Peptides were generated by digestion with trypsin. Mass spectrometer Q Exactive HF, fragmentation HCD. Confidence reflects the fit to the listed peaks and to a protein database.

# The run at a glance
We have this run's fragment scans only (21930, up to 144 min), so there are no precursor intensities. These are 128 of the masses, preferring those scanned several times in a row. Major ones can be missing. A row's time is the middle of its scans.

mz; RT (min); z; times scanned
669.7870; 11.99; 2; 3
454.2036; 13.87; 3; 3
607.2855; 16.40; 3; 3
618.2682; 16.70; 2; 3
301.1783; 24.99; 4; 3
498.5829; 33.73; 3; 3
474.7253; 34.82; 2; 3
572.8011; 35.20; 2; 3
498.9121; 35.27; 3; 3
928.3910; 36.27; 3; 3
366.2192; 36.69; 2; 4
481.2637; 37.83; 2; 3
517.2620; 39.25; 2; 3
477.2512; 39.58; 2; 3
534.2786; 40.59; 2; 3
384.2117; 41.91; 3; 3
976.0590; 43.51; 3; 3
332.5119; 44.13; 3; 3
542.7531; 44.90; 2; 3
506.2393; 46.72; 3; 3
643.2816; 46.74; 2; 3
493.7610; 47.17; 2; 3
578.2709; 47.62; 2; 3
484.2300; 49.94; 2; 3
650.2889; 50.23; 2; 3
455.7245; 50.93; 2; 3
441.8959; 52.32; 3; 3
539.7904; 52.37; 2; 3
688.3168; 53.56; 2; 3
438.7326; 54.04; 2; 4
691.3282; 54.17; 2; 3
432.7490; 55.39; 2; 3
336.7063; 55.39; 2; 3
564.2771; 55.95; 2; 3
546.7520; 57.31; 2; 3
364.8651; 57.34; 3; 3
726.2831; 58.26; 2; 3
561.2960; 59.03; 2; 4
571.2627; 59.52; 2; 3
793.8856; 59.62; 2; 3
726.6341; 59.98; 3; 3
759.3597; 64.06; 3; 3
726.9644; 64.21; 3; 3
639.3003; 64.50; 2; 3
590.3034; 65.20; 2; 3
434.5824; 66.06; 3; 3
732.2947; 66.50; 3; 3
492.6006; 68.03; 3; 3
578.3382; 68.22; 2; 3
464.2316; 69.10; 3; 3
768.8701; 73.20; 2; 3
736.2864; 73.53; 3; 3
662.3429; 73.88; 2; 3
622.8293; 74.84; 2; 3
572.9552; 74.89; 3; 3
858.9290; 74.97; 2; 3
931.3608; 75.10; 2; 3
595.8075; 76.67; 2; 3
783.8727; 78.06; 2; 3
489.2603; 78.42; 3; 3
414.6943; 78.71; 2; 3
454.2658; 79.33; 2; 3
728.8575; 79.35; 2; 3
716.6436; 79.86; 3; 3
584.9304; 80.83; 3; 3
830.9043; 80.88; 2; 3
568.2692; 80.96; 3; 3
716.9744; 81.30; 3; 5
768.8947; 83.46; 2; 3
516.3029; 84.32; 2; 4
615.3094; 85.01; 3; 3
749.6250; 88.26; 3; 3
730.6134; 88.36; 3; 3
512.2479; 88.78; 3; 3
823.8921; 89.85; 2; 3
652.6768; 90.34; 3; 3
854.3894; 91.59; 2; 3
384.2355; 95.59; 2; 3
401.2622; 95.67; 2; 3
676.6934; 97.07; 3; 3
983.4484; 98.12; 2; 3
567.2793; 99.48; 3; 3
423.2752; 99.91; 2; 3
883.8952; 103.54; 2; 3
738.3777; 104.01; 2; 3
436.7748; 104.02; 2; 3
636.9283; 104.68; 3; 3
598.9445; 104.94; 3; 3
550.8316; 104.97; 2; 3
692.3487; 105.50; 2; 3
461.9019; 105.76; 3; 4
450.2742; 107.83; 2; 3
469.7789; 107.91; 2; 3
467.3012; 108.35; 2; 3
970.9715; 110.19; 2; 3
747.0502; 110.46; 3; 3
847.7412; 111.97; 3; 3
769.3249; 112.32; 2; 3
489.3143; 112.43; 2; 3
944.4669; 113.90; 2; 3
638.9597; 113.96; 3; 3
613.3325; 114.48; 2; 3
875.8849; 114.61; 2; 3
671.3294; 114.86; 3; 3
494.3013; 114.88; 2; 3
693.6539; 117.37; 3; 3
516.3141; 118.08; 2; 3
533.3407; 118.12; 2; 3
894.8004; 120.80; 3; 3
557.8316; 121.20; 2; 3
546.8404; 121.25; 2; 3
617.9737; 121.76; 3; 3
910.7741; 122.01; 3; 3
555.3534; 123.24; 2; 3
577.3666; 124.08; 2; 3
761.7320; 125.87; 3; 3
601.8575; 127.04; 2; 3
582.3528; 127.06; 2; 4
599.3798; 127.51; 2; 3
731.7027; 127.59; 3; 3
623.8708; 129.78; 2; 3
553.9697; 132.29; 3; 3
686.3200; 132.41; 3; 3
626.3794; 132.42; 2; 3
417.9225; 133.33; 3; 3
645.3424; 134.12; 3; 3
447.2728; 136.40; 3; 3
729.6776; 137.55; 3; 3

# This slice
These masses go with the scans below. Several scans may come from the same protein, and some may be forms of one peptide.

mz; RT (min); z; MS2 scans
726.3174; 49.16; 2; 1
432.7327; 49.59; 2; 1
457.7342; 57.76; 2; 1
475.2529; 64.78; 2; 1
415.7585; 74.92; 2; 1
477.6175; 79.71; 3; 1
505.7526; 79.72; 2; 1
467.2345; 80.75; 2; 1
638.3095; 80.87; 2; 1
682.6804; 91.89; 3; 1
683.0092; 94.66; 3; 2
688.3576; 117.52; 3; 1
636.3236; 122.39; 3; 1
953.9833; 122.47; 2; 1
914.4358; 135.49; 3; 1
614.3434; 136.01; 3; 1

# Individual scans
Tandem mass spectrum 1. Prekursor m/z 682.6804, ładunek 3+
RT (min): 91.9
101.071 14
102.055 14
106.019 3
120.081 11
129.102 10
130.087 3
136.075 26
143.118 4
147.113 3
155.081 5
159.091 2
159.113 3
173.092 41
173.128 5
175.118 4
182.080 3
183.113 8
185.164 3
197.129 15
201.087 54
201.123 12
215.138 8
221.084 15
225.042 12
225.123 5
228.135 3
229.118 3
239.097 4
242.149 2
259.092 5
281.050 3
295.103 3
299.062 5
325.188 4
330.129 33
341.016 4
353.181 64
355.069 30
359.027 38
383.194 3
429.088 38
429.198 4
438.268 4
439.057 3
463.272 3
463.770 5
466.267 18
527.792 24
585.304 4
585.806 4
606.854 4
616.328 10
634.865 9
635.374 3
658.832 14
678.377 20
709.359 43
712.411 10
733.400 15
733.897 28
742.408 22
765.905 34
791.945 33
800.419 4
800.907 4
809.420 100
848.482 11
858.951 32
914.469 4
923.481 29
Match: AEEVSITFDEGRPVAVNGR - 0.99
Assignments:
imm E	102.055
imm F	120.081
a2	173.092
int(SI-CO)	173.128
y1	175.118
int(SI-H2O)	183.113
int(PV)	197.129
b2	201.087
int(SI)	201.123
int(IT)	215.138
int(EV)	229.118
int(EE)	259.092
b3	330.129
b4	429.198
y9^2+	463.272
y10^2+	527.792
y11^2+	585.304
y11^2+ 13C	585.806
y12^2+	658.832
y13^2+	709.359
y7	712.411
y14^2+	765.905
y15-H2O^2+	800.419
y15-NH3^2+	800.907
y15^2+	809.420
y16^2+	858.951
y17-H2O^2+	914.469
y17^2+	923.481

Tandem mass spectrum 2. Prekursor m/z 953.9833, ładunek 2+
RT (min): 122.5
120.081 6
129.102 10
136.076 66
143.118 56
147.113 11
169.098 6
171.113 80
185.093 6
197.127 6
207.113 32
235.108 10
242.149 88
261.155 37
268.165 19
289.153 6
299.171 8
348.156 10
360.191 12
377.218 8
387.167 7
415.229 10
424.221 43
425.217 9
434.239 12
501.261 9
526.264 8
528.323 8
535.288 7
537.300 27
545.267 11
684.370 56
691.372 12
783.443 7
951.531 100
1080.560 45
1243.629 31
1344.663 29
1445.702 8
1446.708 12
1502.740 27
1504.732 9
Match: GLAYGTTYEPAVFLYNK - 0.99
Assignments:
imm F	120.081
y1-H2O	129.102
imm Y	136.076
a2	143.118
y1	147.113
int(PA)	169.098
b2	171.113
int(AY-CO)	207.113
int(AY)	235.108
b3	242.149
y2	261.155
int(PAV)	268.165
y3	424.221
y4	537.300
b6-H2O	545.267
y5	684.370
y6	783.443
y8	951.531
y9	1080.560
y10	1243.629
y11	1344.663
y13	1502.740

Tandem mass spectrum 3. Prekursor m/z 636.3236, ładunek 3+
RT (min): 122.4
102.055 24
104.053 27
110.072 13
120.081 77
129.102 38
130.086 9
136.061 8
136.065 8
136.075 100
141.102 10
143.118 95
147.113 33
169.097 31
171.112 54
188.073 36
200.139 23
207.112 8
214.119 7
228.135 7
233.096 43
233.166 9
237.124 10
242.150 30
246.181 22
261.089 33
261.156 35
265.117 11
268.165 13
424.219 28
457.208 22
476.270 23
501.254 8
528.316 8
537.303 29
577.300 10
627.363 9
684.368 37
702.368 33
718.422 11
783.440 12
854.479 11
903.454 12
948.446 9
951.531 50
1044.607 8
Same neutral mass as scan 2, in a different charge state and at about the same time. Shared peaks include that scan's b3, y1, y2, y3, y4, y5, y6 and y8.
Match: GLAYGTTYEPAVFLYNK - 0.99
Assignments:
imm E	102.055
imm F	120.081
y1-H2O	129.102
y1-NH3	130.086
imm Y	136.075
int(PA-CO)	141.102
a2	143.118
y1	147.113
int(PA)	169.097
b2	171.112
int(TY-CO)	237.124
b3	242.150
y2	261.156
int(TY)	265.117
int(PAV)	268.165
y3	424.219
y8^2+	476.270
int(PAVFL)	528.316
y4	537.303
y5	684.368
y6	783.440
y7	854.479
y8	951.531

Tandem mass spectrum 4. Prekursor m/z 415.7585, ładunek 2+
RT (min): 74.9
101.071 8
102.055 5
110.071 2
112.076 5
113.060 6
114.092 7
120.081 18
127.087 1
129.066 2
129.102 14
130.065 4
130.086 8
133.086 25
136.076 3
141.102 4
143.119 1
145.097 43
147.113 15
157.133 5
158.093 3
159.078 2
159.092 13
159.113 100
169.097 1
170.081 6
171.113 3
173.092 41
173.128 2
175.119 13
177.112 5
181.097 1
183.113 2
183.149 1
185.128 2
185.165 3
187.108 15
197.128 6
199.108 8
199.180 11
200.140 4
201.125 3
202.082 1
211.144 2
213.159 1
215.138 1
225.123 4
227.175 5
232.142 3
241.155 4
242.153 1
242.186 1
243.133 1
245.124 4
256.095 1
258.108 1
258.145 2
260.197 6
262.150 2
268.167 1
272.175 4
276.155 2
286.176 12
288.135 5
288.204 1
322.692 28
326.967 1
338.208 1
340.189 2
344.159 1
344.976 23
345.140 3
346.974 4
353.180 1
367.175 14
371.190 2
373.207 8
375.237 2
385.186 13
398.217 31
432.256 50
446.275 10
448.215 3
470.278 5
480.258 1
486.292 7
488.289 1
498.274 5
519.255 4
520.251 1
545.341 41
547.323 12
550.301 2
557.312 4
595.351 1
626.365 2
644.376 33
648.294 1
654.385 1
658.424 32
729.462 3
Match: TALLGLSR - 0.99
Assignments:
a2	145.097
y1-NH3	158.093
b2	173.092
y1	175.119
y2-NH3	245.124
int(GLS)	258.145
y2	262.150
b3-H2O	268.167
b3	286.176
y3	375.237
y4	432.256
y5	545.341
y6	658.424
y7	729.462

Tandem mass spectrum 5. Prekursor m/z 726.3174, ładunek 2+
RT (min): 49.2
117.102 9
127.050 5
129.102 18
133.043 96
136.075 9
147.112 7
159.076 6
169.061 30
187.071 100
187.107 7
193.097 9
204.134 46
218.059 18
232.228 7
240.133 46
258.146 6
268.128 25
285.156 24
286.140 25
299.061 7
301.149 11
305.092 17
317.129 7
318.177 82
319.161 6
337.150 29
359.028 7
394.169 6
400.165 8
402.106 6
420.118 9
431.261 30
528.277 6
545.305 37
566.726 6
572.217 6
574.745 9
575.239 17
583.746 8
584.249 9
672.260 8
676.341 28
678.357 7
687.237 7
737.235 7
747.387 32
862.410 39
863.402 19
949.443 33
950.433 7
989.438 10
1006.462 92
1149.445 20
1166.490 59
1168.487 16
Match: EGVC[Carbamidomethyl]GSDAMNINGK - 0.99
Assignments:
y1-H2O	129.102
imm C(cam)	133.043
y1	147.112
a2	159.076
b2-H2O	169.061
b2	187.071
y2-NH3	187.107
y2	204.134
int(C[Carbamidomethyl]G)	218.059
a3	258.146
b3-H2O	268.128
int(ING)	285.156
b3	286.140
y3-NH3	301.149
int(C[Carbamidomethyl]GS)	305.092
int(GVC[Carbamidomethyl])	317.129
y3	318.177
int(C[Carbamidomethyl]GSD)	420.118
y4	431.261
y5-NH3	528.277
y5	545.305
b6-H2O	572.217
y11-H2O^2+	574.745
y11-NH3^2+	575.239
y11^2+	583.746
y11^2+ 13C	584.249
y6	676.341
b7-H2O	687.237
y7	747.387
y8	862.410
y9	949.443
y10-NH3	989.438
y10	1006.462
y11	1166.490

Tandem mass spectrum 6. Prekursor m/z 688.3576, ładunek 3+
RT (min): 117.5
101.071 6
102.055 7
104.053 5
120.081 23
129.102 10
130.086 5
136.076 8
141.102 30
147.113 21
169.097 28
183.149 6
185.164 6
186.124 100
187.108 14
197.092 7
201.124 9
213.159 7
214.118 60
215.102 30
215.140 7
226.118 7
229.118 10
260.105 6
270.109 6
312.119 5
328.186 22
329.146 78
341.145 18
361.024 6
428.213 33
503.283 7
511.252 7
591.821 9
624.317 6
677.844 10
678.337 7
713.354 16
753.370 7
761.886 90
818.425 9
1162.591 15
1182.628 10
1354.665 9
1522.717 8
Match: NVDVIPAGN[Deamidated]GIMHQINLEK - 0.95
Assignments:
imm Q	101.071
imm E	102.055
imm M	104.053
y1-H2O	129.102
y1-NH3	130.086
int(PA-CO)	141.102
y1	147.113
int(PA)	169.097
int(VI-CO)	185.164
a2	186.124
int(VD-CO)	187.108
b2-NH3	197.092
int(VI)	213.159
b2	214.118
int(VD)	215.102
int(PAG)	226.118
b3-NH3	312.119
int(DVI)	328.186
b3	329.146
int(PAGN[Deamidated])	341.145
b4	428.213
y4	503.283
int(PAGN[Deamidated]GI)	511.252
y10^2+	591.821
y12^2+	677.844
y13^2+	713.354
y14-NH3^2+	753.370
y14^2+	761.886
y15^2+	818.425
y10	1182.628
y12	1354.665

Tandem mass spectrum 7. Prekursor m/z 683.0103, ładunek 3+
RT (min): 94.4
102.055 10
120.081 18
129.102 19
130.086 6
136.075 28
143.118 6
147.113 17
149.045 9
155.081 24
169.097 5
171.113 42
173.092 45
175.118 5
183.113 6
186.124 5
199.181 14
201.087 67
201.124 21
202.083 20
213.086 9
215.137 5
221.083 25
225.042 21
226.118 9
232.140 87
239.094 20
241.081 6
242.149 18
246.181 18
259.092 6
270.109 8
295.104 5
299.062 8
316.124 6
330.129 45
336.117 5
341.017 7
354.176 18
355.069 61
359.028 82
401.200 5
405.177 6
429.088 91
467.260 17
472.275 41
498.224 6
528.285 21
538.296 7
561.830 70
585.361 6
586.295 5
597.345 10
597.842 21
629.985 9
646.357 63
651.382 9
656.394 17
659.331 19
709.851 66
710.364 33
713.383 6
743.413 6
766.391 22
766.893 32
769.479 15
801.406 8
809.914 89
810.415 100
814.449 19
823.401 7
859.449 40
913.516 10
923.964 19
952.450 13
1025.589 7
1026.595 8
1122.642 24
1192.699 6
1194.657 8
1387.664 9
Compared with scan 1, this peptide measures about 0.99 Da heavier. Shared peaks include that scan's b2, b3 and y1. Moved by the same mass, divided by the ion's charge: scan 1's y10^2+ to 528.285, y12^2+ to 659.331, y13^2+ to 709.851, y14^2+ to 766.391, y15^2+ to 809.914.
Match: AEEVSITFDEGRPVAVN[Deamidated]GR - 0.98
Assignments:
imm E	102.055
imm F	120.081
a2	173.092
y1	175.118
b2	201.087
y2	232.140
b3	330.129
b5-H2O	498.224
y10^2+	528.285
y12^2+	659.331
y13^2+	709.851
y7	713.383
y14^2+	766.391
y14^2+ 13C	766.893
b15^2+	801.406
y15^2+	809.914
y15^2+ 13C	810.415
y16^2+	859.449
y17^2+	923.964

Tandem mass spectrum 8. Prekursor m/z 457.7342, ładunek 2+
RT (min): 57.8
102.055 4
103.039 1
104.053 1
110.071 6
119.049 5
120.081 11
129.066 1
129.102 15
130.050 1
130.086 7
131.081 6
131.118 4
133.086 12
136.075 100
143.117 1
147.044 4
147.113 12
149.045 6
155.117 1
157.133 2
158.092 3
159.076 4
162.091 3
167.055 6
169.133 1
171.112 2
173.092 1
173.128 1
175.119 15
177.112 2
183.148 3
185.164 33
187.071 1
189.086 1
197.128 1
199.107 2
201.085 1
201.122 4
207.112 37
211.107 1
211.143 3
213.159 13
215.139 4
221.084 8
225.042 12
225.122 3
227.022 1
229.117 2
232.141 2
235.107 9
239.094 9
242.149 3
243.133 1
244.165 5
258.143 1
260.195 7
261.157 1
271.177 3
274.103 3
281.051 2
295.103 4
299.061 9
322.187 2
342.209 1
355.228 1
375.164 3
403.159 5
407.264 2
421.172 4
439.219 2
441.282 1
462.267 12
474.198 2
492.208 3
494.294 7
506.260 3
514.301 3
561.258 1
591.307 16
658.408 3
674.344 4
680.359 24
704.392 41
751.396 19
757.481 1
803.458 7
Match: YAGESFIK - 0.99
Assignments:
imm E	102.055
imm F	120.081
int(AG)	129.066
y1-H2O	129.102
y1-NH3	130.086
imm Y	136.075
y1	147.113
int(GE-CO)	159.076
int(GE)	187.071
a2	207.112
b2	235.107
y2	260.195
int(FI)	261.157
int(GES)	274.103
b4-H2O	403.159
y3	407.264
b4	421.172
y4	494.294
y6	680.359
y7	751.396

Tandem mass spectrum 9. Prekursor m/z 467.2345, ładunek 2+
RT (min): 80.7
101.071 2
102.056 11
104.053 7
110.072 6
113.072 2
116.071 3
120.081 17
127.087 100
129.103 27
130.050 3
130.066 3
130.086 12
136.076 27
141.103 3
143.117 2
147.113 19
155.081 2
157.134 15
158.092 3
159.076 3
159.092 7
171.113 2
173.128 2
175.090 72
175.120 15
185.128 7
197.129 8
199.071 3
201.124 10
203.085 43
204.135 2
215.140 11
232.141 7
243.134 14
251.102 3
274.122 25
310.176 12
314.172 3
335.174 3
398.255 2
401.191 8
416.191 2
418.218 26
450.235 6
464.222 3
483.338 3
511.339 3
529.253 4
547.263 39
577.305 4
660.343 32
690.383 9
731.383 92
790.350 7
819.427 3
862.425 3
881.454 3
Match: AMALEWGR - 0.99
Assignments:
imm E	102.056
imm M	104.053
int(AL-CO)	157.134
y1-NH3	158.092
imm W	159.092
a2	175.090
y1	175.120
int(AL)	185.128
b2	203.085
int(LE-CO)	215.140
y2	232.141
int(LE)	243.134
b3	274.122
int(ALE)	314.172
y3-NH3	401.191
y3	418.218
y4-H2O	529.253
y4	547.263
y5	660.343
y6	731.383
y7	862.425

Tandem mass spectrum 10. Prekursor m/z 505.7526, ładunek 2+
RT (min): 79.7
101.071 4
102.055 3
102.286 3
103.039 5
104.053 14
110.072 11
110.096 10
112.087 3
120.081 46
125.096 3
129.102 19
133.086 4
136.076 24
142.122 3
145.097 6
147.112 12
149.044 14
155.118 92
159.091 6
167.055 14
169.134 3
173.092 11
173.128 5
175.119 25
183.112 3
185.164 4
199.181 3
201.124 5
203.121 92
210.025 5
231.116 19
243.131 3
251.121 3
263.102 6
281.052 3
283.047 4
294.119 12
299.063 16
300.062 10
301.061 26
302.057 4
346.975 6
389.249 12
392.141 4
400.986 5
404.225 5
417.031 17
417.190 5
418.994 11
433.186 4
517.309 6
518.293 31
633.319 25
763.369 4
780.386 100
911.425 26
Match: VMFDEITR - 0.99
Assignments:
imm E	102.055
imm M	104.053
imm R-NH3	112.087
imm F	120.081
y1	175.119
a2	203.121
b2	231.116
int(EI)	243.131
int(FD)	263.102
y3	389.249
int(FDE)	392.141
y4	518.293
y5	633.319
y6	780.386
y7	911.425

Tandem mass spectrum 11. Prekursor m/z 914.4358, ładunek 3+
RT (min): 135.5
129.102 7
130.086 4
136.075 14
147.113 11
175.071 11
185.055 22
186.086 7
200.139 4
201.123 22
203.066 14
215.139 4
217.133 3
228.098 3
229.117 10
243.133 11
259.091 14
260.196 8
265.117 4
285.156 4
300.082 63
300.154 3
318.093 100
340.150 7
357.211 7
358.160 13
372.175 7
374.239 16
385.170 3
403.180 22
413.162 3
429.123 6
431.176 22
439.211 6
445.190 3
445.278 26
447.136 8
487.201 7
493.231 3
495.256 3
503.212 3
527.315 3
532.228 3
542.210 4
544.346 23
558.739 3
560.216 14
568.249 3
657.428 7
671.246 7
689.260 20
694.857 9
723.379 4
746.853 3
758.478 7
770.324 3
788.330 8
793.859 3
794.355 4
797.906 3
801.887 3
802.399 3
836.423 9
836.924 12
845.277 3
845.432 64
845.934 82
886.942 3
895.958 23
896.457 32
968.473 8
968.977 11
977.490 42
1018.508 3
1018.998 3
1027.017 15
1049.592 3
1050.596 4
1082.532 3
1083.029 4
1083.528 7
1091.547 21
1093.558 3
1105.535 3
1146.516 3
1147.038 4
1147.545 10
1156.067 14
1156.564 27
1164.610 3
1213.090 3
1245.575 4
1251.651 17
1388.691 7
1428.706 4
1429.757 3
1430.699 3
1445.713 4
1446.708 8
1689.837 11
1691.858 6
Match: DSDIEEVYTPFGH[Oxidation]ADYQTIVANIK - 0.35 or DSDIEEVYTP[Oxidation]FGHADYQTIVANIK - 0.10
Assignments under the best match:
y1-H2O	129.102
y1-NH3	130.086
imm Y	136.075
y1	147.113
a2	175.071
b2-H2O	185.055
int(AN)	186.086
int(DI-CO)	201.123
b2	203.066
int(TI)	215.139
int(DI)	229.117
int(IE)	243.133
int(EE)	259.091
y2	260.196
int(YT)	265.117
int(VAN)	285.156
b3-H2O	300.082
b3	318.093
int(DIE-H2O)	340.150
y3-NH3	357.211
int(DIE)	358.160
int(IEE)	372.175
y3	374.239
a4	403.180
b4-H2O	413.162
b4	431.176
int(SDIE)	445.190
y4	445.278
int(DIEE)	487.201
int(EVYT)	493.231
y5-NH3	527.315
a5	532.228
b5-H2O	542.210
y5	544.346
b5	560.216
y6	657.428
b6-H2O	671.246
b6	689.260
y12^2+	694.857
y13^2+	723.379
y7	758.478
b7-H2O	770.324
b7	788.330
y15-H2O^2+	836.423
y15-NH3^2+	836.924
y15^2+	845.432
y15^2+ 13C	845.934
y16-H2O^2+	886.942
y16^2+	895.958
y16^2+ 13C	896.457
y17-H2O^2+	968.473
y17-NH3^2+	968.977
y17^2+	977.490
y18-NH3^2+	1018.508
y18^2+	1027.017
y9	1049.592
y19-H2O^2+	1082.532
y19-NH3^2+	1083.029
y19-NH3^2+ 13C	1083.528
y19^2+	1091.547
y20-NH3^2+	1147.545
y20^2+	1156.067
y20^2+ 13C	1156.564
y10	1164.610
y12	1388.691
y13-NH3	1428.706
y13	1445.713
y15	1689.837

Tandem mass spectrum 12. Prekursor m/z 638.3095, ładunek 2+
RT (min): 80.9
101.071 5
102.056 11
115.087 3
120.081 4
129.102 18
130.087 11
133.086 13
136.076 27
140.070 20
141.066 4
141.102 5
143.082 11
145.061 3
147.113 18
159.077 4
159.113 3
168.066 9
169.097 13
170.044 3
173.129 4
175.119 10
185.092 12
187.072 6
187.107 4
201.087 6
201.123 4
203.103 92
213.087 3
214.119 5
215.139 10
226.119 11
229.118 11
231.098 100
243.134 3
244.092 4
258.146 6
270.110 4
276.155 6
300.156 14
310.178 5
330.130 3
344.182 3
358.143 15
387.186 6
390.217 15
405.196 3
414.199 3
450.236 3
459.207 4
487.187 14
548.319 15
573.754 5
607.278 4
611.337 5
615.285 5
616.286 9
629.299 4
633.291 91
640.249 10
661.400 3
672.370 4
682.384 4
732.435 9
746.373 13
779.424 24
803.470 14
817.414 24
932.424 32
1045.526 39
Match: TELDALPMEEK - 0.99
Assignments:
imm E	102.056
y1-H2O	129.102
y1-NH3	130.087
y1	147.113
int(DA-CO)	159.077
int(DA)	187.072
int(LD-CO)	201.123
a2	203.103
b2-H2O	213.087
int(EL-CO)	215.139
int(LD)	229.118
b2	231.098
int(EL)	243.134
y2-H2O	258.146
y2	276.155
int(LDA)	300.156
b3	344.182
int(PME)	358.143
y3-H2O	387.186
y3	405.196
b4	459.207
int(PMEE)	487.187
y5-H2O	615.285
precursor-H2O^2+	629.299
y5	633.291
y6	746.373
y7	817.414
y8	932.424
y9	1045.526

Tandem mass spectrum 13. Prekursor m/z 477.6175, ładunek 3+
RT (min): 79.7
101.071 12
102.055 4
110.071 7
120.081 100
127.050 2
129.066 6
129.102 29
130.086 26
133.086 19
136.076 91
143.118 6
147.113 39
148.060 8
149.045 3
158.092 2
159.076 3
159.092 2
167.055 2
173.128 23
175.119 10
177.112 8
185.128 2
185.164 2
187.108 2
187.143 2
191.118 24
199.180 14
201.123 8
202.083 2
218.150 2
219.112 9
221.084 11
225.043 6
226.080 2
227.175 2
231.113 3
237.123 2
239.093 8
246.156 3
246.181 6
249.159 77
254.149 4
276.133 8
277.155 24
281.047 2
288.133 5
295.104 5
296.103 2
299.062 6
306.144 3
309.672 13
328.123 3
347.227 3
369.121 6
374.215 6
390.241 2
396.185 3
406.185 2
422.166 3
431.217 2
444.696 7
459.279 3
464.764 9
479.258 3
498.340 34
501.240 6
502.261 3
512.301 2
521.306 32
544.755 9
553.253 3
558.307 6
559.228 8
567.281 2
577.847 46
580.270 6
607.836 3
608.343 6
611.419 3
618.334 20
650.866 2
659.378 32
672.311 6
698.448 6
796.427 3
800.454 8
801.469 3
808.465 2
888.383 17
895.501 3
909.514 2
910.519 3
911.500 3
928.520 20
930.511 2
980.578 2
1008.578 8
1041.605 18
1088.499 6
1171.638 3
Match: IYILQARPETVK - 0.99
Assignments:
imm Q	101.071
imm E	102.055
y1-H2O	129.102
y1-NH3	130.086
imm Y	136.076
y1	147.113
int(TV-CO)	173.128
int(IL-CO)	199.180
int(TV)	201.123
int(IL)	227.175
y2	246.181
a2	249.159
b2	277.155
y3	347.227
b3	390.241
y8^2+	464.764
y9-H2O^2+	512.301
y9^2+	521.306
y10^2+	577.847
y11-NH3^2+	650.866
y11^2+	659.378
y8-NH3	911.500
y8	928.520
y9	1041.605

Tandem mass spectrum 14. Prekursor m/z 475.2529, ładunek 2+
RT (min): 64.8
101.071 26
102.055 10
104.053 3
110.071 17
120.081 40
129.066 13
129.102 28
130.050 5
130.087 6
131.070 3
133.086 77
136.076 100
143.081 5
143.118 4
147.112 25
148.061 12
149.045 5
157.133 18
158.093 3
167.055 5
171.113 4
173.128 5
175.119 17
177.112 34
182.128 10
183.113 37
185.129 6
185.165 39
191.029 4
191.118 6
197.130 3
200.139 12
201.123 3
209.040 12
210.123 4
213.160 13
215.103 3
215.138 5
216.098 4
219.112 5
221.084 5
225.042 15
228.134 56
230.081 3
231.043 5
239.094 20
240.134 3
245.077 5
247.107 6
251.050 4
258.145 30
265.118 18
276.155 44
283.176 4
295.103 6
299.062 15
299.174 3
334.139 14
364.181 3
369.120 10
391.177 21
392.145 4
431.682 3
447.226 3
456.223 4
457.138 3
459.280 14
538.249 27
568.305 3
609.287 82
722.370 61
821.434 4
Match: none found

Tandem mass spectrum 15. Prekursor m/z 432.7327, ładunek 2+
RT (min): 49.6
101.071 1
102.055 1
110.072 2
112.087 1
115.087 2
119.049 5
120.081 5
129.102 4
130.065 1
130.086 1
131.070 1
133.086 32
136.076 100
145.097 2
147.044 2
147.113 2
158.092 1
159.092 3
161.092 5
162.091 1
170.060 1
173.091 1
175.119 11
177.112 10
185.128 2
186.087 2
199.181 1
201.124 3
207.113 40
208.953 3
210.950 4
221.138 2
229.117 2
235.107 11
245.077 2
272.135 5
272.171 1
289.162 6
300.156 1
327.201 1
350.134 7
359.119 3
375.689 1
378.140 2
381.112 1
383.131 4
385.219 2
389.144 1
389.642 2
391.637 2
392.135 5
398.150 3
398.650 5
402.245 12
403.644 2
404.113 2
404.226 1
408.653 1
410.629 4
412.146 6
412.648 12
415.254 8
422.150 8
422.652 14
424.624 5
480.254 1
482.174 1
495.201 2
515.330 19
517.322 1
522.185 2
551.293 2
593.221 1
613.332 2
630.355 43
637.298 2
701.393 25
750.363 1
Match: YADLINR - 0.99
Assignments:
imm R-NH3	112.087
imm Y	136.076
y1-NH3	158.092
y1	175.119
int(DL-CO)	201.124
a2	207.113
int(DL)	229.117
b2	235.107
y2-NH3	272.135
y2	289.162
int(ADL)	300.156
b3	350.134
y3-NH3	385.219
y3	402.245
y4	515.330
y5-NH3	613.332
y5	630.355
y6	701.393

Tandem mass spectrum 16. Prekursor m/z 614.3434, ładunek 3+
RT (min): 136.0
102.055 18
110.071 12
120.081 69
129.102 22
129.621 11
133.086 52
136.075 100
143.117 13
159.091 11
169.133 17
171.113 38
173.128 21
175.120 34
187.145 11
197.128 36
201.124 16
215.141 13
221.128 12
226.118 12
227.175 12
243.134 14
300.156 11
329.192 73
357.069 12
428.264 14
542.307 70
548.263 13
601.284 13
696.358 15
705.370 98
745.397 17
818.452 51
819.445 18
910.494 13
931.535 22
Match: VAESVDLPVILYNVPGR - 0.99
Assignments:
imm E	102.055
imm Y	136.075
a2	143.117
int(PV-CO)	169.133
b2	171.113
y1	175.120
int(PV)	197.128
int(IL)	227.175
b3	300.156
y3	329.192
y4	428.264
y5	542.307
b6	601.284
b7-H2O	696.358
y6	705.370
y7	818.452
b9	910.494
y8	931.535

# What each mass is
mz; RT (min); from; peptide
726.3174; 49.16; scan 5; EGVC[Carbamidomethyl]GSDAMNINGK
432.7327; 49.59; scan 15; YADLINR
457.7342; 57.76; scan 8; YAGESFIK
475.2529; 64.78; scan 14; unlabelled
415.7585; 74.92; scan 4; TALLGLSR
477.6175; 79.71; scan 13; IYILQARPETVK
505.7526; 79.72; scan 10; VMFDEITR
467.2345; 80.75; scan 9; AMALEWGR
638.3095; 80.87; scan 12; TELDALPMEEK
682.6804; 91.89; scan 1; AEEVSITFDEGRPVAVNGR
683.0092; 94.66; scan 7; AEEVSITFDEGRPVAVN[Deamidated]GR
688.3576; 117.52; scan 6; NVDVIPAGN[Deamidated]GIMHQINLEK
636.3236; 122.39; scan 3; GLAYGTTYEPAVFLYNK
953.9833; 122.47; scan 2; GLAYGTTYEPAVFLYNK
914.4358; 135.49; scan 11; DSDIEEVYTPFGH[Oxidation]ADYQTIVANIK (only a guess)
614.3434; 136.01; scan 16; VAESVDLPVILYNVPGR